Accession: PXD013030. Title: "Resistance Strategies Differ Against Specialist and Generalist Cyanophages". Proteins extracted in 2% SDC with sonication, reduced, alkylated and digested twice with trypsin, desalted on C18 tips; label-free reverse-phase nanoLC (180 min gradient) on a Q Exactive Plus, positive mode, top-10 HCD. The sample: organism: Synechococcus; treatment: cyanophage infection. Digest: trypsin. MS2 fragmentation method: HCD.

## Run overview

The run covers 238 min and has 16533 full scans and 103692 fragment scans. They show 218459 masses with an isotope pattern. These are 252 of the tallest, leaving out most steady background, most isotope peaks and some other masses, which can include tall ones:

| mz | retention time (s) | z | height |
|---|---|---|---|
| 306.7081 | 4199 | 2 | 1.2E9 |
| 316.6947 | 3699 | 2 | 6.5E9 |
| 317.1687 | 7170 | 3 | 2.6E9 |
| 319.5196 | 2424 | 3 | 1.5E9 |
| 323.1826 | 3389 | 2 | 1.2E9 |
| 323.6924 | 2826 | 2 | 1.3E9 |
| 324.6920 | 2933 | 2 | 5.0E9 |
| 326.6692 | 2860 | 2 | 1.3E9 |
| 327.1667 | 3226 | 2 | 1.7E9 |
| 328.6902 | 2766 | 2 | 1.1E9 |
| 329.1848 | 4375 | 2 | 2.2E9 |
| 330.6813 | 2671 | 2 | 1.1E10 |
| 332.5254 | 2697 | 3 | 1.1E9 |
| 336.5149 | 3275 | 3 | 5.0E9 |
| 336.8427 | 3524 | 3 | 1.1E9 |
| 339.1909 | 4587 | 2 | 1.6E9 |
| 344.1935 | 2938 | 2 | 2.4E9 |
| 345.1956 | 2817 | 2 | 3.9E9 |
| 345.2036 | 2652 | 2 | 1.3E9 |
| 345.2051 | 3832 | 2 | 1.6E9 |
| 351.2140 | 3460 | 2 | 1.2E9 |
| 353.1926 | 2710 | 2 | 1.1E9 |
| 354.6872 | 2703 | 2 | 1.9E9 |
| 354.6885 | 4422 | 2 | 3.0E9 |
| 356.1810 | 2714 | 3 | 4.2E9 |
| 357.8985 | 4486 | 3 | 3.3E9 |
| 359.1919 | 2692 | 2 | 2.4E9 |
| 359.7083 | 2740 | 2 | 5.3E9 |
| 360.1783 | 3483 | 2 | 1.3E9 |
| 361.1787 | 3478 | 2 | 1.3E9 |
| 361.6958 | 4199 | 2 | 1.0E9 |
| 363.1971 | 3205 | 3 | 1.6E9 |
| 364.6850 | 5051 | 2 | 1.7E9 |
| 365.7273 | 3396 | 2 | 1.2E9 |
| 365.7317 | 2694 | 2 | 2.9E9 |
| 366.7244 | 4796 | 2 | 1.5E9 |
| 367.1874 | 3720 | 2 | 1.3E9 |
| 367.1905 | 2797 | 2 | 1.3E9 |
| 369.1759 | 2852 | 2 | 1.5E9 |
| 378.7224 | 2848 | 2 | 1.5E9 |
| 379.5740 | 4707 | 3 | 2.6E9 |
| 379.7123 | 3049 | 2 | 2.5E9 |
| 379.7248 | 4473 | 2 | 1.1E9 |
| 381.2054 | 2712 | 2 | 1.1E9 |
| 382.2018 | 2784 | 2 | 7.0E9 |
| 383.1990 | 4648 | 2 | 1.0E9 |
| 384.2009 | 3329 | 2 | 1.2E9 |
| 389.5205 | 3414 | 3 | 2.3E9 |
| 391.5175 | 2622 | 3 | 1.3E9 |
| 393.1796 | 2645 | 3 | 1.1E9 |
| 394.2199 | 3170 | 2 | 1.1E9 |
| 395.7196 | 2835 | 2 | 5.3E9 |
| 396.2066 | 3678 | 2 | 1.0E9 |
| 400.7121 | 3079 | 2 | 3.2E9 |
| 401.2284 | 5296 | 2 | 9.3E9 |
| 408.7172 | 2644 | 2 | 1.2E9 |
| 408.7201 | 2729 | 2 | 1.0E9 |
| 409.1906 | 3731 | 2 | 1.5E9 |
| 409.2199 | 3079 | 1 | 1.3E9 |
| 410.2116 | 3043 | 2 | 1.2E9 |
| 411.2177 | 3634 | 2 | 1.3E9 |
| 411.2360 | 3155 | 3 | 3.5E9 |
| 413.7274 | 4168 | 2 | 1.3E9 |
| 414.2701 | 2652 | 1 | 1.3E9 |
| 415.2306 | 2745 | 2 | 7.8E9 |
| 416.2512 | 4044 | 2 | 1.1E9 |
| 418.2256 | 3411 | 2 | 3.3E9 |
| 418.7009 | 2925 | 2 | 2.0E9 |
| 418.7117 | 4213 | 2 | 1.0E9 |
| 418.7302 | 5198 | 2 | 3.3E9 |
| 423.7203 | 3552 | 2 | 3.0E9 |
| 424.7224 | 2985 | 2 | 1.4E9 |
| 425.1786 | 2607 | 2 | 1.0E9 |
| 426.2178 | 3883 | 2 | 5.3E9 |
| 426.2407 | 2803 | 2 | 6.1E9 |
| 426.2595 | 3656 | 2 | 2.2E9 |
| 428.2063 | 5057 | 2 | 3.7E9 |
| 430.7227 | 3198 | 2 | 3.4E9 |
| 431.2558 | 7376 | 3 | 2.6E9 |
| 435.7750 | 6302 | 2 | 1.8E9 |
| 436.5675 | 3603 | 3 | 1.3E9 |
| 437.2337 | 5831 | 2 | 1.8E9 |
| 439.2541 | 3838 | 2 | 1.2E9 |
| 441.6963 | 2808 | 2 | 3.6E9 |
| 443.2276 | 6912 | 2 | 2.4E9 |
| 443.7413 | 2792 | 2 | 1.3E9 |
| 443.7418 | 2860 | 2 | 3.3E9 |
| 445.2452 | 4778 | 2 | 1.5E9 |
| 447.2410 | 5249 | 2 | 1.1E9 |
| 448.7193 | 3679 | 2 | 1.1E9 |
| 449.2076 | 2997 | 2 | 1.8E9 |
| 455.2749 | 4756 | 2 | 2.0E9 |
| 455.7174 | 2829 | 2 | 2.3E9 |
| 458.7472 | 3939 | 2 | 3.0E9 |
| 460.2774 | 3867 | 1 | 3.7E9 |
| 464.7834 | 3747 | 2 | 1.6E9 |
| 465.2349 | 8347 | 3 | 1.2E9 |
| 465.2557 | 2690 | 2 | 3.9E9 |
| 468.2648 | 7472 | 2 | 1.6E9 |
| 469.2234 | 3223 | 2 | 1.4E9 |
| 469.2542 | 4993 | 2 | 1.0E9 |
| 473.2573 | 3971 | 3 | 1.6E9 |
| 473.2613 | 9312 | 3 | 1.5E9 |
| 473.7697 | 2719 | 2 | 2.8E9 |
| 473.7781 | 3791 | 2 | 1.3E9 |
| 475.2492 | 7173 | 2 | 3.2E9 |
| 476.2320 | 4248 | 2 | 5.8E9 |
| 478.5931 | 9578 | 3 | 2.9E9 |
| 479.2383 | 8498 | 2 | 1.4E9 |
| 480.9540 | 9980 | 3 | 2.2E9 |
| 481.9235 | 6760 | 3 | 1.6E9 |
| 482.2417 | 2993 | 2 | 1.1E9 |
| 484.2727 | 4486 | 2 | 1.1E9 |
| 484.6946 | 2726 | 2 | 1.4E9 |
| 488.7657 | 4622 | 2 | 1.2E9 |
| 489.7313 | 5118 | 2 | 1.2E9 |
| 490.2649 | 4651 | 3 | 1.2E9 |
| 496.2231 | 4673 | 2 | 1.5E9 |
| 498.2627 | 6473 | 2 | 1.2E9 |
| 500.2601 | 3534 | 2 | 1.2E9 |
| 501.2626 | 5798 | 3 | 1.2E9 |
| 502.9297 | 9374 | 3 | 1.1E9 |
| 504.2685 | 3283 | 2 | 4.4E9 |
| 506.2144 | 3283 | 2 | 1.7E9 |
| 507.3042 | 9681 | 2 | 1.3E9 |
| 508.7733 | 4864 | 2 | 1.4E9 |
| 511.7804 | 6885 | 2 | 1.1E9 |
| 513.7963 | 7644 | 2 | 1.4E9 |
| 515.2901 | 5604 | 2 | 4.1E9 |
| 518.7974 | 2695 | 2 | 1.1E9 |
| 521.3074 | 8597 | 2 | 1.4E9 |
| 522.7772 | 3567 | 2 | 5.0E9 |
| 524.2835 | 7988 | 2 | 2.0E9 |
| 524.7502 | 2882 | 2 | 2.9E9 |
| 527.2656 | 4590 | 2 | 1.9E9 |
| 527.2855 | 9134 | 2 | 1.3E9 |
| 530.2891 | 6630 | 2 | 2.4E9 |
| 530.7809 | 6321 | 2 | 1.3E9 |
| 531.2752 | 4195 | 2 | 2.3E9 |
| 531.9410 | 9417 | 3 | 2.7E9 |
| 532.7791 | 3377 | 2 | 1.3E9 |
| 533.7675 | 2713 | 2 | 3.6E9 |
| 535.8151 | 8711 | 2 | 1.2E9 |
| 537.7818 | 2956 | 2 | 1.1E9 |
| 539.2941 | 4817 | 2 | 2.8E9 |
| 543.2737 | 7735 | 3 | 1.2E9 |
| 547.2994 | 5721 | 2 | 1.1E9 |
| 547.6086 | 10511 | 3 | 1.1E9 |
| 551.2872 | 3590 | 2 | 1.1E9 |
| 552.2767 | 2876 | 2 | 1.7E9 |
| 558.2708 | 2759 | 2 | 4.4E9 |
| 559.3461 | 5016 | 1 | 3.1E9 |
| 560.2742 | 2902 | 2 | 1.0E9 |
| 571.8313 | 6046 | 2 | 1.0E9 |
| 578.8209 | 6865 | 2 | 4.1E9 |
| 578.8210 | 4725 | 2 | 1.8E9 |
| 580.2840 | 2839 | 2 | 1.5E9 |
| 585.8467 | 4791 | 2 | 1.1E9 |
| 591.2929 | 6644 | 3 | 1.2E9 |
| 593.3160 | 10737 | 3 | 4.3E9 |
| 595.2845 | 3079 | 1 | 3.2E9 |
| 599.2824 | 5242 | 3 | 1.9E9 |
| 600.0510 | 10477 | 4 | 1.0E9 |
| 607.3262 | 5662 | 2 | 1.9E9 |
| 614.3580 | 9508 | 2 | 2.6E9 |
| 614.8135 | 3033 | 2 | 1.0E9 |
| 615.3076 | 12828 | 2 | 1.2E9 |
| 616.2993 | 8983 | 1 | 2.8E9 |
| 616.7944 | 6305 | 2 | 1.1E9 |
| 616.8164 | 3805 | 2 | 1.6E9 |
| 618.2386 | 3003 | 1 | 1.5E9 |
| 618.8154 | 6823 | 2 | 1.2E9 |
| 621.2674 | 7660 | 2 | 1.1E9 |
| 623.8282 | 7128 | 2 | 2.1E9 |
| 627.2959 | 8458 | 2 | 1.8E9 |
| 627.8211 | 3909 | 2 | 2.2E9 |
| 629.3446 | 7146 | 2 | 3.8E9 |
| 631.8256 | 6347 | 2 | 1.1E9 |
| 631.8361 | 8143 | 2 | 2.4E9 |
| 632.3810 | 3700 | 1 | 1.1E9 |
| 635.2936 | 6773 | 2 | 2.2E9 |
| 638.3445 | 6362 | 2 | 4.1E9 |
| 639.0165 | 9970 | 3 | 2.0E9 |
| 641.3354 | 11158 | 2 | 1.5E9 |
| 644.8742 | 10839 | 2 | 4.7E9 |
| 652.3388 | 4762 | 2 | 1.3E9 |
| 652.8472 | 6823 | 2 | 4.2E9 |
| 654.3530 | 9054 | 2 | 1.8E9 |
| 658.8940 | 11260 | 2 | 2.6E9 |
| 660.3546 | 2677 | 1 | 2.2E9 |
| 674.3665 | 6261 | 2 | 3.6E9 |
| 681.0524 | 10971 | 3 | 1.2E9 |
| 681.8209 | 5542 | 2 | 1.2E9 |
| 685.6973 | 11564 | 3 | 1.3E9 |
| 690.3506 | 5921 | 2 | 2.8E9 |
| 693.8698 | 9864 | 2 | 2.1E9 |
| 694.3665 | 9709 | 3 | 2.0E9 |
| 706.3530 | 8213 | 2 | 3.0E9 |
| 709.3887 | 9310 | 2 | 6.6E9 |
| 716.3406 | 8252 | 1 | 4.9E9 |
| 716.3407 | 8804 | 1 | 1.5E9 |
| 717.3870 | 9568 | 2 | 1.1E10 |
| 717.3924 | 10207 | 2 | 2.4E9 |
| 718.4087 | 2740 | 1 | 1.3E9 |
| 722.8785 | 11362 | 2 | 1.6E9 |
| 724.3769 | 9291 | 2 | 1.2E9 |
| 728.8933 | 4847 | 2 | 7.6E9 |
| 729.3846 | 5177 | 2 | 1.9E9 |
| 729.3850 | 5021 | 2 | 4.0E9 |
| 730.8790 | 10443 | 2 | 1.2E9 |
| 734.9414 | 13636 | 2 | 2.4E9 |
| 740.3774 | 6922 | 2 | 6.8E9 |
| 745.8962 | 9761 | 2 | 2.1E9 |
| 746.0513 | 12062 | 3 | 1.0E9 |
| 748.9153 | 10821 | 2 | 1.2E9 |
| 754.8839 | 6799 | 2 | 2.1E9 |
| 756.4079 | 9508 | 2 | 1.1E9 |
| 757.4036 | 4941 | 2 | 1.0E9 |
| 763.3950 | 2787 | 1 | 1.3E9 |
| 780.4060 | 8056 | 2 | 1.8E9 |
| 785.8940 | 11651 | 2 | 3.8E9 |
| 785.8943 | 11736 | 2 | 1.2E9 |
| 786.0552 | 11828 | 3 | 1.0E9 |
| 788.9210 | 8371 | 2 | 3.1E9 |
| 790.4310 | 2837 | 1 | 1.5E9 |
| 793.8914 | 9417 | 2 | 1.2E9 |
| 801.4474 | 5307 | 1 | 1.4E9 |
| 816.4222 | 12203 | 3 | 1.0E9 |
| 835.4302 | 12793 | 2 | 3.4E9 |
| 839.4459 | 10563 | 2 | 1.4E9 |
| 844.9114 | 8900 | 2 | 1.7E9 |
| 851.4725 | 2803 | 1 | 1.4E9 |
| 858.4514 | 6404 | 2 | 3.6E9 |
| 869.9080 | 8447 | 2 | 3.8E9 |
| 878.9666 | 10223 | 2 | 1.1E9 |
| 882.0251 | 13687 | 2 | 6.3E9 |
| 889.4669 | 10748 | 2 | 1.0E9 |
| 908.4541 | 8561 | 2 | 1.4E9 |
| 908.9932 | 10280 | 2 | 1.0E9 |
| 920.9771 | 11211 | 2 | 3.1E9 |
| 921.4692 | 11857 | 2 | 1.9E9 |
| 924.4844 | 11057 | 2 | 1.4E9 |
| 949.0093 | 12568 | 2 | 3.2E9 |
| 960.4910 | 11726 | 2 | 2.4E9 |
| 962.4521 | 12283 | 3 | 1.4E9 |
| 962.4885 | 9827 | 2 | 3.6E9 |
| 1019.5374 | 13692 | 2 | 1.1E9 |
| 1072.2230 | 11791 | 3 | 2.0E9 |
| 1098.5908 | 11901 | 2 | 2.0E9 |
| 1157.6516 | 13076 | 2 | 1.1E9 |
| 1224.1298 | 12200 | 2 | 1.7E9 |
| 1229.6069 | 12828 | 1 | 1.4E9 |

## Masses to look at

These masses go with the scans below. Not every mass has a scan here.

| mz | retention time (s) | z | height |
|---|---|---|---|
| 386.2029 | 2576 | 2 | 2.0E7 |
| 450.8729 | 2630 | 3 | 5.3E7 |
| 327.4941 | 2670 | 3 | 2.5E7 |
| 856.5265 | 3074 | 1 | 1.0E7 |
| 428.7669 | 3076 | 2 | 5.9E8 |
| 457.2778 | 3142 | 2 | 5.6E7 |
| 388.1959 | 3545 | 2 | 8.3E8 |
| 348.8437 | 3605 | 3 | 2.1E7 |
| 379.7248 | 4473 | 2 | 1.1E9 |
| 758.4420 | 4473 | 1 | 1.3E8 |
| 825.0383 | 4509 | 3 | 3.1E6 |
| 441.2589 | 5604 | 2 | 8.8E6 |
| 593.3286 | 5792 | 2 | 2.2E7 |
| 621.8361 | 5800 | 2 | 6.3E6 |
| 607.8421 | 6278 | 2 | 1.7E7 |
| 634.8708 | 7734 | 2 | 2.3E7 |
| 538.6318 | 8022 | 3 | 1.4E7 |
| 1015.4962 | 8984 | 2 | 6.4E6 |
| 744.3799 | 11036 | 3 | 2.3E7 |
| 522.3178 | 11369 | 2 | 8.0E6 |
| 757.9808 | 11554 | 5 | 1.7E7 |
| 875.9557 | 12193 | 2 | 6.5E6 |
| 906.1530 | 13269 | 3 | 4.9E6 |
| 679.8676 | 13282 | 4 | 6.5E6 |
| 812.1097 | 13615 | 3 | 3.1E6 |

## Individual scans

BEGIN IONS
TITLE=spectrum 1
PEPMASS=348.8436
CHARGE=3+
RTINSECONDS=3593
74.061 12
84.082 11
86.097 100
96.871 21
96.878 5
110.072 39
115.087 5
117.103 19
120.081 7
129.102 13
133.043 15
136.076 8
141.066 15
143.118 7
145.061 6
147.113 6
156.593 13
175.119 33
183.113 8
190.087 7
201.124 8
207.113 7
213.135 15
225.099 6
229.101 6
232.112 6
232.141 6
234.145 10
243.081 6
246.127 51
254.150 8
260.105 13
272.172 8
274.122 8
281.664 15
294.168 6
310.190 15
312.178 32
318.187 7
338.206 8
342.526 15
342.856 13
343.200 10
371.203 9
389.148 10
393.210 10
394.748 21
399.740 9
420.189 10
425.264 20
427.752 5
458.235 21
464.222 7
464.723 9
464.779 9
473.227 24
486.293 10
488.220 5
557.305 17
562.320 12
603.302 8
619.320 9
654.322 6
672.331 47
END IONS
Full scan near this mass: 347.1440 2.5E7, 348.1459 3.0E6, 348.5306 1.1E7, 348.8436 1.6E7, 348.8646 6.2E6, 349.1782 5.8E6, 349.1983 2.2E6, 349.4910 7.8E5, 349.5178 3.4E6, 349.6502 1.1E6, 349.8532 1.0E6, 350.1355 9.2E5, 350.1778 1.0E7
Peak assignments:
* 147.113 = y(1)
* 74.061 = y(1)^2
* 234.145 = y(2)
* 371.203 = y(3)
* 458.235 = y(4)
* 557.305 = y(5)
* 672.331 = y(6)
* 393.210 = y(7)^2
* 473.227 = y(8)^2
* 260.105 = b(2)
* 488.220 = b(4)
* 129.102 = y(1)-H2O
* 654.322 = y(6)-H2O
* 464.222 = y(8)-H2O^2
* 232.112 = a(2)
* 389.148 = int. C(+57.02)LD
* 84.082 = K-NH3 immonium
* 86.097 = L/I immonium
* 110.072 = H immonium
* 133.043 = C(cam) immonium
Putative peptide: VC(+57.02)LDVSHSK - 99%

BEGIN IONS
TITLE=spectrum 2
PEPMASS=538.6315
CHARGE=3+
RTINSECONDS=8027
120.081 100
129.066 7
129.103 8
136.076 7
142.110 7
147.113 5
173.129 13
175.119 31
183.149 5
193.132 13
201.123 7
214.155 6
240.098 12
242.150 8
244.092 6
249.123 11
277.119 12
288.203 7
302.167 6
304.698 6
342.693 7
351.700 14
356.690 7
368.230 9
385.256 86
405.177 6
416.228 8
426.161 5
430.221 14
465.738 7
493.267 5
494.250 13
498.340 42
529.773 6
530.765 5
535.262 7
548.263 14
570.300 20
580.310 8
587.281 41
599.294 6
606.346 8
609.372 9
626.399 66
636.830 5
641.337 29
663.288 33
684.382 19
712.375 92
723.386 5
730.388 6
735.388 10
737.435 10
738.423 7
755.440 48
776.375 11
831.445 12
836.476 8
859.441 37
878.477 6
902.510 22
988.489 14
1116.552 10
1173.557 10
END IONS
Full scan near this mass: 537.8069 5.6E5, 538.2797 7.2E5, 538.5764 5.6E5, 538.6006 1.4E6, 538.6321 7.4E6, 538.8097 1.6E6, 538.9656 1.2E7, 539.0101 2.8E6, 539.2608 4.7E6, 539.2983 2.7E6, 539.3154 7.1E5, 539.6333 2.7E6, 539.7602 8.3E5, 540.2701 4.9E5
Peak assignments:
* 175.119 = y(1)
* 288.203 = y(2)
* 385.256 = y(3)
* 193.132 = y(3)^2
* 498.340 = y(4)
* 626.399 = y(5)
* 755.440 = y(6)
* 902.510 = y(7)
* 580.310 = y(10)^2
* 570.300 = b(5)
* 641.337 = b(6)
* 712.375 = b(7)
* 356.690 = b(7)^2
* 859.441 = b(8)
* 430.221 = b(8)^2
* 988.489 = b(9)
* 1116.552 = b(10)
* 368.230 = y(3)-NH3
* 609.372 = y(5)-NH3
* 737.435 = y(6)-H2O
* 684.382 = a(7)
* 831.445 = a(8)
* 214.155 = int. QL-CO
* 242.150 = int. QL
* 244.092 = int. GDA
* 249.123 = int. FE-CO
* 277.119 = int. FE
* 405.177 = int. FEQ
* 120.081 = F immonium
Putative peptide: LRQGDAAFEQLPIR - 99%

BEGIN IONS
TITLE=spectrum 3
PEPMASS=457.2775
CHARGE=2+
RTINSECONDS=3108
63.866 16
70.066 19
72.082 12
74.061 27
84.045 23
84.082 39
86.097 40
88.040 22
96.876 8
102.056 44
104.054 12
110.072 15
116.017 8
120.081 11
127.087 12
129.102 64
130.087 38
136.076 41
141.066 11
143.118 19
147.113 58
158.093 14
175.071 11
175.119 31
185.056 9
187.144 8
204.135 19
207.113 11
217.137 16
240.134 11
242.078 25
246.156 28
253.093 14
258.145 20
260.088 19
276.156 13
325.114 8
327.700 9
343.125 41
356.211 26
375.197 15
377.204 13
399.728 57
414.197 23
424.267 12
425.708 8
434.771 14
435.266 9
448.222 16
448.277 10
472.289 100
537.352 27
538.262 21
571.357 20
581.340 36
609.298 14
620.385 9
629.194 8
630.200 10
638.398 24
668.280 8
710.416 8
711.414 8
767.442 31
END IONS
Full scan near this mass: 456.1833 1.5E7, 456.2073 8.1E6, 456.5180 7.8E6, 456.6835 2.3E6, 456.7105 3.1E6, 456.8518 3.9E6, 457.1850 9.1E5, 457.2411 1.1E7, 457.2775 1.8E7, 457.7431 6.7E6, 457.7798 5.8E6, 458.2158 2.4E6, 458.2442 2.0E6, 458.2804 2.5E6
Peak assignments:
* 147.113 = y(1)
* 276.156 = y(2)
* 377.204 = y(3)
* 424.267 = b(3)
* 537.352 = b(4)
* 638.398 = b(5)
* 767.442 = b(6)
* 129.102 = y(1)-H2O
* 130.087 = y(1)-NH3
* 258.145 = y(2)-H2O
* 620.385 = b(5)-H2O
* 70.066 = P immonium
* 74.061 = T immonium
* 84.045 = E-H2O immonium
* 84.082 = K-NH3 immonium
* 86.097 = L/I immonium
* 102.056 = E immonium
Putative peptide: (+57.02)-RPLITEK - 30%; else something unlisted - 70%

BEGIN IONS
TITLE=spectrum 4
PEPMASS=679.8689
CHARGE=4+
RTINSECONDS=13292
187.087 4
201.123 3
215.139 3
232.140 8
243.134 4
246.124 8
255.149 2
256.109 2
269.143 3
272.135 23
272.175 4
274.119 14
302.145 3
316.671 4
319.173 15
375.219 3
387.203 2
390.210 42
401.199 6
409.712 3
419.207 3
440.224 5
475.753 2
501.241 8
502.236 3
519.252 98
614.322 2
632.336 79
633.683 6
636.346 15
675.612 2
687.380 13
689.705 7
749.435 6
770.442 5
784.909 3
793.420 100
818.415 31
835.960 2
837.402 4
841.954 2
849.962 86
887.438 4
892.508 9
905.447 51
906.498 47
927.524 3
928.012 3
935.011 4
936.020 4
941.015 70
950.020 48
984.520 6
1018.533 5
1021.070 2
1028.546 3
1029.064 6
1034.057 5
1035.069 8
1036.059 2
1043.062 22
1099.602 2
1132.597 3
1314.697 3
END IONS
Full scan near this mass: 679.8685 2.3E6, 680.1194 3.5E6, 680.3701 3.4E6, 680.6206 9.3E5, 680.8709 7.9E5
Peak assignments:
* 232.140 = y(2)
* 319.173 = y(3)
* 390.210 = y(4)
* 519.252 = y(5)
* 632.336 = y(6)
* 316.671 = y(6)^2
* 818.415 = y(7)
* 409.712 = y(7)^2
* 905.447 = y(8)
* 1018.533 = y(9)
* 984.520 = y(17)^2
* 272.135 = b(2)
* 440.224 = b(4)
* 269.143 = b(5)^2
* 636.346 = b(6)
* 749.435 = b(7)
* 375.219 = b(7)^2
* 687.380 = b(12)^2
* 793.420 = b(14)^2
* 849.962 = b(15)^2
* 906.498 = b(16)^2
* 950.020 = b(17)^2
* 633.683 = b(17)^3
* 1043.062 = b(18)^2
* 1099.602 = b(19)^2
* 302.145 = y(3)-NH3
* 501.241 = y(5)-H2O
* 614.322 = y(6)-H2O
* 401.199 = y(7)-NH3^2
* 887.438 = y(8)-H2O
* 784.909 = b(14)-NH3^2
* 941.015 = b(17)-H2O^2
* 1034.057 = b(18)-H2O^2
* 675.612 = precursor-NH3^4
* 201.123 = int. LS
* 215.139 = int. LE-CO
* 243.134 = int. LE
* 246.124 = int. SW-CO
* 256.109 = int. SW-H2O
* 274.119 = int. SW
* 387.203 = int. LSW
Putative peptide: RDPAPVLPLREEPDLLSWLEASGR - 99%

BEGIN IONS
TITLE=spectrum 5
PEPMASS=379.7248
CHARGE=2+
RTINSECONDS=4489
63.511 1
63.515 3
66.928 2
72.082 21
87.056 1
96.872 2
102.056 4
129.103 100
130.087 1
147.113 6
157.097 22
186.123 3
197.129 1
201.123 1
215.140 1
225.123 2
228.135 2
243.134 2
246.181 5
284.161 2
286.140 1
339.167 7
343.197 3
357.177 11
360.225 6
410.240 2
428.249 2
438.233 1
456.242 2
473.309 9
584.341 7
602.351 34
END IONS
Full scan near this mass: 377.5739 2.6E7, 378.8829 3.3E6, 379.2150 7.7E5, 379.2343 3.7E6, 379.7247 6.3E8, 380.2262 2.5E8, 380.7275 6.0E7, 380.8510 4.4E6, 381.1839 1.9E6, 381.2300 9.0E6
Peak assignments:
* 147.113 = y(1)
* 246.181 = y(2)
* 360.225 = y(3)
* 473.309 = y(4)
* 602.351 = y(5)
* 157.097 = b(2)
* 286.140 = b(3)
* 130.087 = y(1)-NH3
* 343.197 = y(3)-NH3
* 584.341 = y(5)-H2O
* 129.103 = a(2)
* 215.140 = int. EL-CO
* 225.123 = int. EL-H2O
* 228.135 = int. LN
* 243.134 = int. EL
* 339.167 = int. ELN-H2O
* 357.177 = int. ELN
* 456.242 = int. VELN
* 72.082 = V immonium
* 87.056 = N immonium
* 102.056 = E immonium
Putative peptide: GVELNVK - 99%

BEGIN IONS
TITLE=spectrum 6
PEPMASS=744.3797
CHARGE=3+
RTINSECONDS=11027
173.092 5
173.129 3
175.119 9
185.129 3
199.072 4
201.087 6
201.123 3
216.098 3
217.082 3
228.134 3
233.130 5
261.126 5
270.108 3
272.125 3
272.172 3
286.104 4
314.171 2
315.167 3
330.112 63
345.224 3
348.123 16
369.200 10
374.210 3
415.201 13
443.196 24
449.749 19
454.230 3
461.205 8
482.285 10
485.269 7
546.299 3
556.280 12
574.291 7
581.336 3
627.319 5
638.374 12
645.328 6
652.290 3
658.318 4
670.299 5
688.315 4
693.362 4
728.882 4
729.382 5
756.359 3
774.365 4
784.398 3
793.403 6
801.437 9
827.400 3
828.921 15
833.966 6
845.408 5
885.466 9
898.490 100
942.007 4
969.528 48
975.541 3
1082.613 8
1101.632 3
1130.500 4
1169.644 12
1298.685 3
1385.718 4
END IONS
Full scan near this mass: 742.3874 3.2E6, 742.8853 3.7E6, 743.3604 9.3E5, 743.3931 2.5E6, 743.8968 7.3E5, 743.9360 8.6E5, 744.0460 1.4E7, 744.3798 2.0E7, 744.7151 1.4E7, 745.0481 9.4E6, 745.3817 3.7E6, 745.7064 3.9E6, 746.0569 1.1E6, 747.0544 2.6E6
Peak assignments: none made
Putative peptide: unidentified
Part of the spectrum fits: EAM(+15.99)LLAEASESIAPYGVIGHR, 3+, precursor 744.05. Ions: y(1) 175.119, b(2) 201.087, b(3) 348.123, y(3) 369.200, b(4) 461.205, y(4) 482.285, b(5) 574.291, y(6) 638.374, b(6) 645.328, b(7) 774.365, y(7) 801.437, b(8) 845.408, y(8) 898.490, y(9) 969.528, y(10) 1082.613, y(11) 1169.644, y(12) 1298.685, y(13) 1385.718

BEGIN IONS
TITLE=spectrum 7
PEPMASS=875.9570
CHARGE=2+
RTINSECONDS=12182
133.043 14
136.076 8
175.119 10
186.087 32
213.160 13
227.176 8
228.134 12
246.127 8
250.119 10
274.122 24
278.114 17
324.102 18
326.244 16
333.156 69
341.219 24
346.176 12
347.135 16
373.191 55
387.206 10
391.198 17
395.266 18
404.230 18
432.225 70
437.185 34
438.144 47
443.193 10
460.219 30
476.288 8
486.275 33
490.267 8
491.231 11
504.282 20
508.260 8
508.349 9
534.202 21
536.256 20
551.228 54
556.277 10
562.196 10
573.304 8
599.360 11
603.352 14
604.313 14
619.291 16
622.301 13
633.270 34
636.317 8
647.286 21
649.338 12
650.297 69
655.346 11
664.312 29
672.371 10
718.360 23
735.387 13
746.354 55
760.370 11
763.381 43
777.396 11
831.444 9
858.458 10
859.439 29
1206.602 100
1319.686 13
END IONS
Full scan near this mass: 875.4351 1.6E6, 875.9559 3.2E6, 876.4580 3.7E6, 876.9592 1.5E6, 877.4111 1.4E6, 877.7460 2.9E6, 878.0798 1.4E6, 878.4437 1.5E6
Peak assignments:
* 175.119 = y(1)
* 1206.602 = y(10)
* 1319.686 = y(11)
* 186.087 = b(2)
* 333.156 = b(3)
* 432.225 = b(4)
* 404.230 = a(4)
* 136.076 = Y immonium
Putative peptide: (+57.02)-AGFVIPVEISVYEDR - 40%; else something unlisted - 60%

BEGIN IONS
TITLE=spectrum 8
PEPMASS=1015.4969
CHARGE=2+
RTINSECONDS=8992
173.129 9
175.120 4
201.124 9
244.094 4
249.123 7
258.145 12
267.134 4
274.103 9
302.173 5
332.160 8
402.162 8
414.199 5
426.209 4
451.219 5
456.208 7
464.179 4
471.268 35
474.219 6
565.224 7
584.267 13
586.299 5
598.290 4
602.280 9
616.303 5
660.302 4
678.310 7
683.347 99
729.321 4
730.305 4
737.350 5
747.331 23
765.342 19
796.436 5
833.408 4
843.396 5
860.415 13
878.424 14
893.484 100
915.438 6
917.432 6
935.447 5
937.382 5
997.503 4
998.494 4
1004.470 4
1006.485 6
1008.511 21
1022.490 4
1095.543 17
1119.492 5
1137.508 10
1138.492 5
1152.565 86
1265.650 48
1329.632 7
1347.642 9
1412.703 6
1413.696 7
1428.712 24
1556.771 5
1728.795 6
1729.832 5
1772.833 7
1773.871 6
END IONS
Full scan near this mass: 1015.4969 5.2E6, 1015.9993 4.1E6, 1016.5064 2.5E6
Peak assignments:
* 258.145 = y(3)
* 471.268 = y(5)
* 586.299 = y(6)
* 683.347 = y(7)
* 796.436 = y(8)
* 893.484 = y(9)
* 1008.511 = y(10)
* 1095.543 = y(11)
* 1152.565 = y(12)
* 1265.650 = y(13)
* 1428.712 = y(14)
* 1556.771 = y(15)
* 915.438 = y(18)^2
* 201.124 = b(2)
* 302.173 = b(3)
* 474.219 = b(5)
* 602.280 = b(6)
* 765.342 = b(7)
* 878.424 = b(8)
* 935.447 = b(9)
* 1137.508 = b(11)
* 1347.642 = b(13)
* 1772.833 = b(17)
* 456.208 = b(5)-H2O
* 584.267 = b(6)-H2O
* 747.331 = b(7)-H2O
* 860.415 = b(8)-H2O
* 917.432 = b(9)-H2O
* 1004.470 = b(10)-H2O
* 1119.492 = b(11)-H2O
* 1329.632 = b(13)-H2O
* 173.129 = a(2)
* 737.350 = a(7)
* 1006.485 = precursor-H2O^2
* 244.094 = int. DQ
* 274.103 = int. TGD
* 402.162 = int. TGDQ
* 426.209 = int. PDGR
* 464.179 = int. GDQY
Putative peptide: SLTGDQYLGSDPLPDGRPAA - 99%

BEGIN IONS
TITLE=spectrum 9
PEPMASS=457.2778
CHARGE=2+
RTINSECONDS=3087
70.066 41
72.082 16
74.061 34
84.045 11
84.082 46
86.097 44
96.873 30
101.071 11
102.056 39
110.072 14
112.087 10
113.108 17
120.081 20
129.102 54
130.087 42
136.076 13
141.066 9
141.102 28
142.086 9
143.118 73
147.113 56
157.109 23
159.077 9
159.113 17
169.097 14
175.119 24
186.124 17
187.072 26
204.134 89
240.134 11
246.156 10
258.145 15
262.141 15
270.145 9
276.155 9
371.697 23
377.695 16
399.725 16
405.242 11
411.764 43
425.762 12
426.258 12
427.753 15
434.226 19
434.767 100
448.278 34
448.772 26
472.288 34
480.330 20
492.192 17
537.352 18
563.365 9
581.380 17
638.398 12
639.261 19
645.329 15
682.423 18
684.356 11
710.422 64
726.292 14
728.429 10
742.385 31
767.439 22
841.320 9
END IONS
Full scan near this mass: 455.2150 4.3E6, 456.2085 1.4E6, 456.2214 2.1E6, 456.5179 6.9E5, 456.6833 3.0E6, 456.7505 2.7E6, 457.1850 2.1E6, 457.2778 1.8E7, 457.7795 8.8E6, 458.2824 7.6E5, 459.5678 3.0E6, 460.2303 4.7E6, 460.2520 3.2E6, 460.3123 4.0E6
Peak assignments: none made
Putative peptide: unknown

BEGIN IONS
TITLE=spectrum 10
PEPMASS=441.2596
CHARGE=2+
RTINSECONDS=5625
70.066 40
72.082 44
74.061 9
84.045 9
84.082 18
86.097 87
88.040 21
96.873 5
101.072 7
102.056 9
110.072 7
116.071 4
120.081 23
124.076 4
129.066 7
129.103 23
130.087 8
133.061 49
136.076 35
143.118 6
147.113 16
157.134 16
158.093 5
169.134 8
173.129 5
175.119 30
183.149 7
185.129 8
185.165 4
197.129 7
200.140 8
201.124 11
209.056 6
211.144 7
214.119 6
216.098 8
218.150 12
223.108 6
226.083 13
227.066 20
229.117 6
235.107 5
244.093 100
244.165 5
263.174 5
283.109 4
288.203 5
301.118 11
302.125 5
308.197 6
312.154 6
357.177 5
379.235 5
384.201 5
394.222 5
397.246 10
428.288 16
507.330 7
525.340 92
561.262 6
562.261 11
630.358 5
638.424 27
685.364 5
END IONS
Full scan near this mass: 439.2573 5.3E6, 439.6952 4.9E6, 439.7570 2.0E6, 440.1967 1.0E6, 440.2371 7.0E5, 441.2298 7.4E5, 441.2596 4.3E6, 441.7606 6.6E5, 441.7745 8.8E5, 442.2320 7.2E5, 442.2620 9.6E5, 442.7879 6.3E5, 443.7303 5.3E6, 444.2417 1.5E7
Peak assignments:
* 147.113 = y(1)
* 218.150 = y(2)
* 428.288 = y(4)
* 525.340 = y(5)
* 263.174 = y(5)^2
* 638.424 = y(6)
* 244.093 = b(2)
* 357.177 = b(3)
* 129.103 = y(1)-H2O
* 130.087 = y(1)-NH3
* 200.140 = y(2)-H2O
* 201.124 = y(2)-NH3
* 226.083 = b(2)-H2O
* 227.066 = b(2)-NH3
* 88.040 = a(1)
* 216.098 = a(2)
* 157.134 = int. LA-CO
* 183.149 = int. LP-CO
* 185.129 = int. LA
* 211.144 = int. LP
* 308.197 = int. LPP
* 379.235 = int. PPLA
* 70.066 = P immonium
* 84.045 = Q-NH3 immonium
* 84.082 = K-NH3 immonium
* 86.097 = L/I immonium
* 101.072 = Q immonium
Putative peptide: DQLPPLAK - 99%

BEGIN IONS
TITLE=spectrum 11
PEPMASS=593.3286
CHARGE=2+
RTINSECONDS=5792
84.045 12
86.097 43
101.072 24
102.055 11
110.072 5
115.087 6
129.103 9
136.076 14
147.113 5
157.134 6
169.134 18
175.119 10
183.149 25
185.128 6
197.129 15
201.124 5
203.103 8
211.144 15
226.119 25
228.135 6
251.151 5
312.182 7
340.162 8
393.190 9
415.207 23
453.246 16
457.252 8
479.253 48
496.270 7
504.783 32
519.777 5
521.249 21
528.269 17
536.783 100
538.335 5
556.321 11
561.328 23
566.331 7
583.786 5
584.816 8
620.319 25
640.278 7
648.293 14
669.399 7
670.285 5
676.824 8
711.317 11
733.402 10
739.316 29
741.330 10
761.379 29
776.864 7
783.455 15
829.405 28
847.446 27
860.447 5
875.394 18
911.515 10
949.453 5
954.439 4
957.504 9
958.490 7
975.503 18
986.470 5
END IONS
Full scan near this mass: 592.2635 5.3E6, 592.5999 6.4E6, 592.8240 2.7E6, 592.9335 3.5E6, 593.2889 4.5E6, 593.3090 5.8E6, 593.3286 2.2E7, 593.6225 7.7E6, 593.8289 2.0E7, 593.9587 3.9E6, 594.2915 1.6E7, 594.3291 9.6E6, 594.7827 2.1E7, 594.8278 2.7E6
Peak assignments:
* 175.119 = y(1)
* 393.190 = y(3)
* 521.249 = y(4)
* 620.319 = y(5)
* 733.402 = y(6)
* 847.446 = y(7)
* 975.503 = y(8)
* 536.783 = y(9)^2
* 211.144 = b(2)
* 453.246 = b(4)
* 566.331 = b(5)
* 457.252 = y(4)-CH4SO
* 556.321 = y(5)-CH4SO
* 504.783 = y(9)-CH4SO^2
* 528.269 = y(9)-NH3^2
* 183.149 = a(2)
* 538.335 = a(5)
* 561.328 = precursor-CH4SO^2
* 584.816 = precursor-NH3^2
* 340.162 = int. PQN
* 84.045 = Q-NH3 immonium
* 86.097 = L/I immonium
* 101.072 = Q immonium
Putative peptide: LPQNLVQAM(+15.99)R - 90%

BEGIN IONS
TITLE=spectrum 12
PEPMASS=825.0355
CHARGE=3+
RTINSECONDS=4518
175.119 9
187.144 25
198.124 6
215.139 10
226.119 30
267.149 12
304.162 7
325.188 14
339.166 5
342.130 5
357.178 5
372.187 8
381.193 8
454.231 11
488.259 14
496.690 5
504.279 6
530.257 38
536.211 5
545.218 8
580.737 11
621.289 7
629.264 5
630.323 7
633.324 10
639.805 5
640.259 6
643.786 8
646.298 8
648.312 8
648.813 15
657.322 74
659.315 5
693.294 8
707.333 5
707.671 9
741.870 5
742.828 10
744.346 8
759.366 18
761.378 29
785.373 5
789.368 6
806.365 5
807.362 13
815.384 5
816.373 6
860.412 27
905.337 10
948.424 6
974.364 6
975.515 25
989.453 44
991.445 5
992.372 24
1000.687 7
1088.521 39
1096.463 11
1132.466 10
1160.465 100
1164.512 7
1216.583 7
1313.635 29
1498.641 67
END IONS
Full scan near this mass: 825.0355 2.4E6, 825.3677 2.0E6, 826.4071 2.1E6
Peak assignments:
* 175.119 = y(1)
* 304.162 = y(2)
* 530.257 = y(4)
* 759.366 = y(6)
* 860.412 = y(7)
* 989.453 = y(8)
* 1088.521 = y(9)
* 1216.583 = y(10)
* 1313.635 = y(11)
* 657.322 = y(11)^2
* 905.337 = b(8)
* 992.372 = b(9)
* 496.690 = b(9)^2
* 545.218 = b(10)^2
* 1160.465 = b(11)
* 580.737 = b(11)^2
* 629.264 = b(12)^2
* 693.294 = b(13)^2
* 742.828 = b(14)^2
* 648.312 = y(11)-H2O^2
* 648.813 = y(11)-NH3^2
* 948.424 = y(17)-H2O^2
* 974.364 = b(9)-H2O
* 536.211 = b(10)-H2O^2
* 1096.463 = b(11)-CH4SO
* 1132.466 = a(11)
* 198.124 = int. PQ-CO
* 226.119 = int. PQ
* 325.188 = int. PQV
* 339.166 = int. QVE-H2O
* 357.178 = int. QVE
* 454.231 = int. PQVE
Putative peptide: M(+15.99)AGQRDDDSPAPQVETTQPEER - 99%

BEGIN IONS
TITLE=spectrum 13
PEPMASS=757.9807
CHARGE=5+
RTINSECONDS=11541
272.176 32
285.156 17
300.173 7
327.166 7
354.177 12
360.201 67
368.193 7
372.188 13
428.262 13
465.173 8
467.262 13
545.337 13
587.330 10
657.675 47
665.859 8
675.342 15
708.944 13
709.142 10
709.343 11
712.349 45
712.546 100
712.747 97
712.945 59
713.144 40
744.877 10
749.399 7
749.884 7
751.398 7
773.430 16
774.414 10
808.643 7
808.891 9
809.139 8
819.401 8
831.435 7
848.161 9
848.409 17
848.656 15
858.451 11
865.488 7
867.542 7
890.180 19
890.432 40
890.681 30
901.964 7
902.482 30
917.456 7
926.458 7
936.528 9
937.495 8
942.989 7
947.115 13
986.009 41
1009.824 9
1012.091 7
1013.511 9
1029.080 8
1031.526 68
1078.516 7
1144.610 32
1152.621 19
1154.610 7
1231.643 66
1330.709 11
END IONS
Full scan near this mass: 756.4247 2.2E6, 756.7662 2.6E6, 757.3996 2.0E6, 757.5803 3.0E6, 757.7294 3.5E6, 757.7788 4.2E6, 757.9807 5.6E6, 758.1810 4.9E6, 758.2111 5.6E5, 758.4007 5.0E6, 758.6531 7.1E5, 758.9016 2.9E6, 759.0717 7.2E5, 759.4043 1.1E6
Peak assignments:
* 360.201 = y(6)^2
* 744.877 = y(13)^2
* 890.432 = y(16)^2
* 1009.824 = y(27)^3
* 712.349 = y(33)^5
* 1031.526 = b(20)^2
* 1078.516 = b(31)^3
* 917.456 = y(17)-NH3^2
* 712.546 = y(33)^5 M+1
* 712.747 = y(33)^5 M+2
* 712.945 = y(33)^5 M+3
Putative peptide: LIPAGTGFSGFEEELQKEAGPHPDILSEDPAGYRR selected as M+2 - 60%; else something unlisted - 40%

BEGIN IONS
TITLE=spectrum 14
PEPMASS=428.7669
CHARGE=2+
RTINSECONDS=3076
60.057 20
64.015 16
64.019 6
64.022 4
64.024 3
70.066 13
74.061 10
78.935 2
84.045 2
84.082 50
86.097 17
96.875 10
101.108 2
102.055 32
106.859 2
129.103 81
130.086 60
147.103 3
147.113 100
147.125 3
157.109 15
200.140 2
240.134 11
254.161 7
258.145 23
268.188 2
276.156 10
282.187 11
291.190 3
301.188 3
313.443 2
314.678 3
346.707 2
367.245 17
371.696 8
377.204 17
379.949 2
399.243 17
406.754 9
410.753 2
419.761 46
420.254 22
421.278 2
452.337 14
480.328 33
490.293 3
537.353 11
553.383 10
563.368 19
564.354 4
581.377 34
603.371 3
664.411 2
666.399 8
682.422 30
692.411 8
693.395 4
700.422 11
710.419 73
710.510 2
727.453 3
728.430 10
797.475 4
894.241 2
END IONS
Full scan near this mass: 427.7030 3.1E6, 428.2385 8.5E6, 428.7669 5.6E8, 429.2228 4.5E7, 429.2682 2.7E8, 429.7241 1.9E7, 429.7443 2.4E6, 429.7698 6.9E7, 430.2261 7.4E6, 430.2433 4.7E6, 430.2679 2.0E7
Peak assignments:
* 147.113 = y(1)
* 276.156 = y(2)
* 377.204 = y(3)
* 603.371 = y(5)
* 700.422 = y(6)
* 254.161 = b(2)
* 367.245 = b(3)
* 480.328 = b(4)
* 581.377 = b(5)
* 291.190 = b(5)^2
* 710.419 = b(6)
* 129.103 = y(1)-H2O
* 130.086 = y(1)-NH3
* 258.145 = y(2)-H2O
* 563.368 = b(5)-H2O
* 564.354 = b(5)-NH3
* 282.187 = b(5)-H2O^2
* 692.411 = b(6)-H2O
* 693.395 = b(6)-NH3
* 346.707 = b(6)-H2O^2
* 452.337 = a(4)
* 553.383 = a(5)
* 682.422 = a(6)
* 419.761 = precursor-H2O^2
* 420.254 = precursor-NH3^2
* 70.066 = P immonium
* 74.061 = T immonium
* 84.045 = E-H2O immonium
* 84.082 = K-NH3 immonium
* 86.097 = L/I immonium
* 101.108 = K immonium
* 102.055 = E immonium
Putative peptide: RPLITEK - 99%

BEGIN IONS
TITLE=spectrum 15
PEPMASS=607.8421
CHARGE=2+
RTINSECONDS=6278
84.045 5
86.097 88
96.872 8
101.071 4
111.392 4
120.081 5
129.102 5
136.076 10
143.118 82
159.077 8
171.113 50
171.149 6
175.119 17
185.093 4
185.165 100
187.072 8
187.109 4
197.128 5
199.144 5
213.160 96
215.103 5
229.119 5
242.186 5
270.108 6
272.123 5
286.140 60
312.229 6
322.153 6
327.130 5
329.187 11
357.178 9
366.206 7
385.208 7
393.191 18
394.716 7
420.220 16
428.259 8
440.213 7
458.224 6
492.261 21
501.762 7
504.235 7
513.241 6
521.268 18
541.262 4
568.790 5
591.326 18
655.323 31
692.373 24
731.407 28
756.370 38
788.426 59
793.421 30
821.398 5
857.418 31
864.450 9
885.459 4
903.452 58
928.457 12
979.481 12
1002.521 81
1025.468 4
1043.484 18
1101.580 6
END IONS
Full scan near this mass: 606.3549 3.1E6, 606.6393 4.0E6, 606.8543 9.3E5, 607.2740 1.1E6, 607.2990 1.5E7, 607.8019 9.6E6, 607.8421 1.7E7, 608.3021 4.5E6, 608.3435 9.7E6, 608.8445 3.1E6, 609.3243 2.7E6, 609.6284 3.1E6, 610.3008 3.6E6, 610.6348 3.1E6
Peak assignments:
* 175.119 = y(1)
* 420.220 = y(4)
* 521.268 = y(5)
* 731.407 = y(7)
* 366.206 = y(7)^2
* 788.426 = y(8)
* 394.716 = y(8)^2
* 903.452 = y(9)
* 1002.521 = y(10)
* 501.762 = y(10)^2
* 1101.580 = y(11)
* 213.160 = b(2)
* 312.229 = b(3)
* 185.165 = a(2)
* 159.077 = int. TG
* 171.149 = int. VV-CO
* 187.109 = int. VD-CO
* 199.144 = int. VV
* 215.103 = int. VD
* 270.108 = int. DGP
* 272.123 = int. VDG
* 86.097 = L/I immonium
Putative peptide: IVVDGPITGSTR - 99%
Further peaks fit a co-eluting peptide: GLDATTYVAM(+15.99)R, 2+, precursor 607.30. Ions: b(2) 171.113, b(3) 286.140, y(2) 322.153, b(4) 357.178, y(3) 393.191, b(5) 458.224, y(4) 492.261, y(5) 655.323, y(6) 756.370, b(8) 821.398, y(7) 857.418, y(8) 928.457, y(9) 1043.484

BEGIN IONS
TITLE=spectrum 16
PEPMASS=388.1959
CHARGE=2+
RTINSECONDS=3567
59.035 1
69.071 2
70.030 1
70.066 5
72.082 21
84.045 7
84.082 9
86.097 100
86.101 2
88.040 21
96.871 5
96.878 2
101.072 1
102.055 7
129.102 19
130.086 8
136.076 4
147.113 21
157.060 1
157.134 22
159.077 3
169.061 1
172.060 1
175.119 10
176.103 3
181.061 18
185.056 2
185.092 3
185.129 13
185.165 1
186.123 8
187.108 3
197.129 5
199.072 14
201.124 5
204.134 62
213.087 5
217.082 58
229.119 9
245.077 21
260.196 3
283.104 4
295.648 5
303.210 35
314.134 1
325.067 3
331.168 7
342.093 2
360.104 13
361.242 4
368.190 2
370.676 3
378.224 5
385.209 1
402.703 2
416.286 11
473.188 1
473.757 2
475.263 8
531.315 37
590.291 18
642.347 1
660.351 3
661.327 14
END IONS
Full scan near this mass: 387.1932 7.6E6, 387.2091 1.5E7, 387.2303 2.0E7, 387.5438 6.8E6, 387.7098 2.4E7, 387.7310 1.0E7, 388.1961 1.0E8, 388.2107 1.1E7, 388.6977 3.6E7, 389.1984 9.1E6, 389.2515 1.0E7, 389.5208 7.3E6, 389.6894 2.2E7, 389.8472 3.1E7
Peak assignments:
* 147.113 = y(1)
* 260.196 = y(2)
* 531.315 = y(5)
* 660.351 = y(6)
* 245.077 = b(2)
* 129.102 = y(1)-H2O
* 130.086 = y(1)-NH3
* 642.347 = y(6)-H2O
* 88.040 = a(1)
* 217.082 = a(2)
* 385.209 = int. AEAL
* 84.045 = E-H2O immonium
* 84.082 = K-NH3 immonium
* 86.097 = L/I immonium
* 102.055 = E immonium
Putative peptide: DEAEALK - 30%; else something unlisted - 70%

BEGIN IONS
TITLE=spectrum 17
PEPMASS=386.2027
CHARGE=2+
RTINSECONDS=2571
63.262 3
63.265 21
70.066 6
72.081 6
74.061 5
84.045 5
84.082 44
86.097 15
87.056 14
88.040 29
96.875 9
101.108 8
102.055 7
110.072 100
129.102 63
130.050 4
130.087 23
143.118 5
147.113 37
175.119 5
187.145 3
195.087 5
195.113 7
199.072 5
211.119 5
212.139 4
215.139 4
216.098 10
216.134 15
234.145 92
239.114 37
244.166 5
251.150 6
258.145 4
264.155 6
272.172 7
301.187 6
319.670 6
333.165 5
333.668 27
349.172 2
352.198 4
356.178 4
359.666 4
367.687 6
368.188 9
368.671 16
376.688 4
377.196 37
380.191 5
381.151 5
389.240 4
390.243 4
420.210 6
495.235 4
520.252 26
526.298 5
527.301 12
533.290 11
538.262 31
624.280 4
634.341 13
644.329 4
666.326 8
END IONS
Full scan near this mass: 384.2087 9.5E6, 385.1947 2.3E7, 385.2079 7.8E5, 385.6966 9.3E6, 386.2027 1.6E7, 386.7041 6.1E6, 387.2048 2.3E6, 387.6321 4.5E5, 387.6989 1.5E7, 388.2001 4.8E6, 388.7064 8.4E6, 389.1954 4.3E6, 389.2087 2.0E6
Peak assignments:
* 147.113 = y(1)
* 234.145 = y(2)
* 349.172 = y(3)
* 420.210 = y(4)
* 533.290 = y(5)
* 634.341 = y(6)
* 239.114 = b(2)
* 352.198 = b(3)
* 538.262 = b(5)
* 129.102 = y(1)-H2O
* 130.087 = y(1)-NH3
* 216.134 = y(2)-H2O
* 258.145 = y(5)-H2O^2
* 520.252 = b(5)-H2O
* 211.119 = a(2)
* 377.196 = precursor-H2O^2
* 187.145 = int. TI-CO
* 215.139 = int. TI
* 74.061 = T immonium
* 84.082 = K-NH3 immonium
* 86.097 = L/I immonium
* 88.040 = D immonium
* 101.108 = K immonium
* 110.072 = H immonium
Putative peptide: HTIADSK - 99%

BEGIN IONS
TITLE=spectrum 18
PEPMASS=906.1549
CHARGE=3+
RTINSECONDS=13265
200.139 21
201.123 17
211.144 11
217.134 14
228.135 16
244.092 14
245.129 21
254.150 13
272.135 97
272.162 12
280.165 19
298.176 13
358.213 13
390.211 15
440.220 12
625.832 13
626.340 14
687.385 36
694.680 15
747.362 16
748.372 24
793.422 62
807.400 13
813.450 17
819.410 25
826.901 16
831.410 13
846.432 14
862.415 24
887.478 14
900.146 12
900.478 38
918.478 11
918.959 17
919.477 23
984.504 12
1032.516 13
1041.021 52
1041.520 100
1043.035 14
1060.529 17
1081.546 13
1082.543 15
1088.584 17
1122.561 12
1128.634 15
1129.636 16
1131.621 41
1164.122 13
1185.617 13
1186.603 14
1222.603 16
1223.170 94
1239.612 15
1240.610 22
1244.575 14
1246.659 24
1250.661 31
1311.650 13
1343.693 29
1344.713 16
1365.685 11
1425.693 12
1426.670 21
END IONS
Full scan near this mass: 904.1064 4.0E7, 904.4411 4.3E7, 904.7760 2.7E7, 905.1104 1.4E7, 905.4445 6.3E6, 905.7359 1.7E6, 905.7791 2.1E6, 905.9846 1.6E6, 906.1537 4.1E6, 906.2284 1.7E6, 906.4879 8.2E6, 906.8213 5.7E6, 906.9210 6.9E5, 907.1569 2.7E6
Same neutral mass as scan 4, at another charge and at about the same time. The peaks in common include scan 4's b(2), b(4), b(12)^2, b(14)^2, y(4) and y(17)^2.
Peak assignments:
* 390.211 = y(4)
* 1131.621 = y(10)
* 1246.659 = y(11)
* 1343.693 = y(12)
* 984.504 = y(17)^2
* 1223.170 = y(22)^2
* 272.135 = b(2)
* 440.220 = b(4)
* 687.385 = b(12)^2
* 793.422 = b(14)^2
* 1164.122 = b(20)^2
* 900.146 = precursor-H2O^3
* 900.478 = precursor-NH3^3
Putative peptide: RDPAPVLPLREEPDLLSWLEASGR - 90%

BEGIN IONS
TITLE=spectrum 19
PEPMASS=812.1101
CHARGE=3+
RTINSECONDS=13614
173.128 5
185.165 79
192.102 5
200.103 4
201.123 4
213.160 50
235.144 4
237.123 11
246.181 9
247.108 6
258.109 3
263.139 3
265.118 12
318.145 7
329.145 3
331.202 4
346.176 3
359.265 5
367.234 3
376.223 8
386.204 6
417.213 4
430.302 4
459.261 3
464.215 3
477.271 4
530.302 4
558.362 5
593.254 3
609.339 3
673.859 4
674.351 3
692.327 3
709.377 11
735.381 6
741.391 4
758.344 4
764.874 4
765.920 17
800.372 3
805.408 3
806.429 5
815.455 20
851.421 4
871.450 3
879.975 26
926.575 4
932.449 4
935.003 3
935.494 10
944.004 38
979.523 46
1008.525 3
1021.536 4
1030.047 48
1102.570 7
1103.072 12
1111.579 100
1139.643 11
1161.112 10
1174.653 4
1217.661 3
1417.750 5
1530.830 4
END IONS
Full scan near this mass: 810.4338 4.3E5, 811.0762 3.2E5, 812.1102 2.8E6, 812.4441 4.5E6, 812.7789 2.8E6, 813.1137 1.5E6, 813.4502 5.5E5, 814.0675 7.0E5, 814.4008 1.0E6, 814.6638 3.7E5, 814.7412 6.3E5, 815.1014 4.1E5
Peak assignments:
* 246.181 = y(2)
* 359.265 = y(3)
* 430.302 = y(4)
* 558.362 = y(5)
* 609.339 = y(10)^2
* 673.859 = y(11)^2
* 1417.750 = y(12)
* 709.377 = y(12)^2
* 1530.830 = y(13)
* 765.920 = y(13)^2
* 815.455 = y(14)^2
* 879.975 = y(15)^2
* 944.004 = y(16)^2
* 979.523 = y(17)^2
* 1030.047 = y(18)^2
* 1111.579 = y(19)^2
* 741.391 = y(19)^3
* 1161.112 = y(20)^2
* 213.160 = b(2)
* 376.223 = b(3)
* 477.271 = b(4)
* 805.408 = b(7)
* 935.003 = y(16)-H2O^2
* 935.494 = y(16)-NH3^2
* 1021.536 = y(18)-NH3^2
* 1102.570 = y(19)-H2O^2
* 1103.072 = y(19)-NH3^2
* 459.261 = b(4)-H2O
* 530.302 = b(5)-H2O
* 185.165 = a(2)
* 806.429 = precursor-NH3^3
* 1217.661 = precursor^2
* 200.103 = int. AQ
* 235.144 = int. VY-CO
* 237.123 = int. YT-CO
* 247.108 = int. YT-H2O
* 258.109 = int. QE
* 263.139 = int. VY
* 265.118 = int. YT
* 329.145 = int. AQE
* 464.215 = int. YTAQ
Putative peptide: IVYTAQEVLAETC(+57.02)RLEQALVK - 99%

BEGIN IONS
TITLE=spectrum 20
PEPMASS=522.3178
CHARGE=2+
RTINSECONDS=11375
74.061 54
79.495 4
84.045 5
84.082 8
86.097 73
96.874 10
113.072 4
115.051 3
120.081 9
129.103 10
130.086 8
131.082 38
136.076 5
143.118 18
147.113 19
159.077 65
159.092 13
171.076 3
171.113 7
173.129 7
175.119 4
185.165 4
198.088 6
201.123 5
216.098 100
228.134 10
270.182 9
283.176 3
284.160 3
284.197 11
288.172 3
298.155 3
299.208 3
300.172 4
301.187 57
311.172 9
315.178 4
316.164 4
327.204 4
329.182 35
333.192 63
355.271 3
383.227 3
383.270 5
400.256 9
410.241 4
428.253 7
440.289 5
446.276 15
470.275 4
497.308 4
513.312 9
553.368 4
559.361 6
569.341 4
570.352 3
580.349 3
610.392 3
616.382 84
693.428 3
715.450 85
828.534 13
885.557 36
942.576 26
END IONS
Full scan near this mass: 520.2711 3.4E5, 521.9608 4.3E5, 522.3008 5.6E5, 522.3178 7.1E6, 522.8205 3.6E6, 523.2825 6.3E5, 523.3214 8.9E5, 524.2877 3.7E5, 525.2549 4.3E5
Peak assignments:
* 147.113 = y(1)
* 333.192 = y(2)
* 446.276 = y(3)
* 559.361 = y(4)
* 616.382 = y(5)
* 715.450 = y(6)
* 828.534 = y(7)
* 885.557 = y(8)
* 942.576 = y(9)
* 159.077 = b(2)
* 216.098 = b(3)
* 329.182 = b(4)
* 428.253 = b(5)
* 129.103 = y(1)-H2O
* 130.086 = y(1)-NH3
* 316.164 = y(2)-NH3
* 198.088 = b(3)-H2O
* 311.172 = b(4)-H2O
* 410.241 = b(5)-H2O
* 580.349 = b(7)-H2O
* 693.428 = b(8)-H2O
* 74.061 = a(1)
* 131.082 = a(2)
* 301.187 = a(4)
* 400.256 = a(5)
* 513.312 = precursor-H2O^2
* 115.051 = int. GG
* 143.118 = int. GL-CO
* 171.113 = int. GL
* 228.134 = int. GGL
* 270.182 = int. GLV
* 284.197 = int. GLI
* 300.172 = int. IW
* 327.204 = int. GGLV
* 470.275 = int. GLIW
* 84.082 = K-NH3 immonium
* 86.097 = L/I immonium
* 159.092 = W immonium
Putative peptide: TGGLVGLIWK - 99%

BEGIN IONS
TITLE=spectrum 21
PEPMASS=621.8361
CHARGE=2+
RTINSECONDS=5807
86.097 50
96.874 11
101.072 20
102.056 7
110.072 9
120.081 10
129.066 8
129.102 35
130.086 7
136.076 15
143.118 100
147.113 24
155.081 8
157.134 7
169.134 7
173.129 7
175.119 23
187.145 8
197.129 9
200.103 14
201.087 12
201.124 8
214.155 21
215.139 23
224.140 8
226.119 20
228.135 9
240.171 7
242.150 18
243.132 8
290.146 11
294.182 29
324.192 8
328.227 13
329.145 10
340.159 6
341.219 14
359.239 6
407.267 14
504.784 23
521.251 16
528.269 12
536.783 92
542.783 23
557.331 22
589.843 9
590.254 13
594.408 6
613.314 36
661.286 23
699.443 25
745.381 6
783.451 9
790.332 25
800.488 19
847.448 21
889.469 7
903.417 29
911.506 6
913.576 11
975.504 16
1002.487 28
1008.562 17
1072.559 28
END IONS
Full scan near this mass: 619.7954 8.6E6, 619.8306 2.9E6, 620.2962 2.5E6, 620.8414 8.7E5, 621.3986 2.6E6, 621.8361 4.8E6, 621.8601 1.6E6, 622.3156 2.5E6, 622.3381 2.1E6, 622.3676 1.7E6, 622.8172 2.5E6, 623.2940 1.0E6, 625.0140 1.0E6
Against scan 11, the neutral mass is about 57.01 Da heavier. Shared peaks include that scan's y(1), y(4), y(7), y(8) and y(9)^2.
Peak assignments:
* 175.119 = y(1)
* 521.251 = y(4)
* 847.448 = y(7)
* 975.504 = y(8)
* 1072.559 = y(9)
* 536.783 = y(9)^2
* 783.451 = y(7)-CH4SO
* 911.506 = y(8)-CH4SO
* 1008.562 = y(9)-CH4SO
* 504.784 = y(9)-CH4SO^2
* 528.269 = y(9)-NH3^2
* 143.118 = a(1)
* 240.171 = a(2)
* 341.219 = int. LVQ
* 86.097 = L/I immonium
* 101.072 = Q immonium
Putative peptide: (+57.02)-LPQNLVQAM(+15.99)R - 90%

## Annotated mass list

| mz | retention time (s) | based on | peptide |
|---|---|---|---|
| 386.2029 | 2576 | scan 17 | HTIADSK |
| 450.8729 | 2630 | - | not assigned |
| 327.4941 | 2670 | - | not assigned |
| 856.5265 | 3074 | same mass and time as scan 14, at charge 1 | RPLITEK |
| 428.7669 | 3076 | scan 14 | RPLITEK |
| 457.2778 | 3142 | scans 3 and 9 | (+57.02)-RPLITEK (only a guess) |
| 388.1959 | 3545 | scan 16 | DEAEALK (only a guess) |
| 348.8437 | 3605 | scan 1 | VC(+57.02)LDVSHSK |
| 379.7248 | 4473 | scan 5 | GVELNVK |
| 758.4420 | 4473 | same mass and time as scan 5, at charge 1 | GVELNVK |
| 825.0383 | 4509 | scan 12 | M(+15.99)AGQRDDDSPAPQVETTQPEER |
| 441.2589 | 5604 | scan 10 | DQLPPLAK |
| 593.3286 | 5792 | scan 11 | LPQNLVQAM(+15.99)R |
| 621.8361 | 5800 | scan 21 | (+57.02)-LPQNLVQAM(+15.99)R |
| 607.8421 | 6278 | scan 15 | IVVDGPITGSTR |
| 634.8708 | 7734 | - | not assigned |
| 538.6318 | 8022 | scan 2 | LRQGDAAFEQLPIR |
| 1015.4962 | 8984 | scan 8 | SLTGDQYLGSDPLPDGRPAA |
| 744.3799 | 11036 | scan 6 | not assigned |
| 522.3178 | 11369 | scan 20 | TGGLVGLIWK |
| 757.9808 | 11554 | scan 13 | LIPAGTGFSGFEEELQKEAGPHPDILSEDPAGYRR selected as M+2 (uncertain) |
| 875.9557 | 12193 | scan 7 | (+57.02)-AGFVIPVEISVYEDR (only a guess) |
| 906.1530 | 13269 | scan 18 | RDPAPVLPLREEPDLLSWLEASGR |
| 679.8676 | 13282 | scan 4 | RDPAPVLPLREEPDLLSWLEASGR |
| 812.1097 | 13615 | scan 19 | IVYTAQEVLAETC(+57.02)RLEQALVK |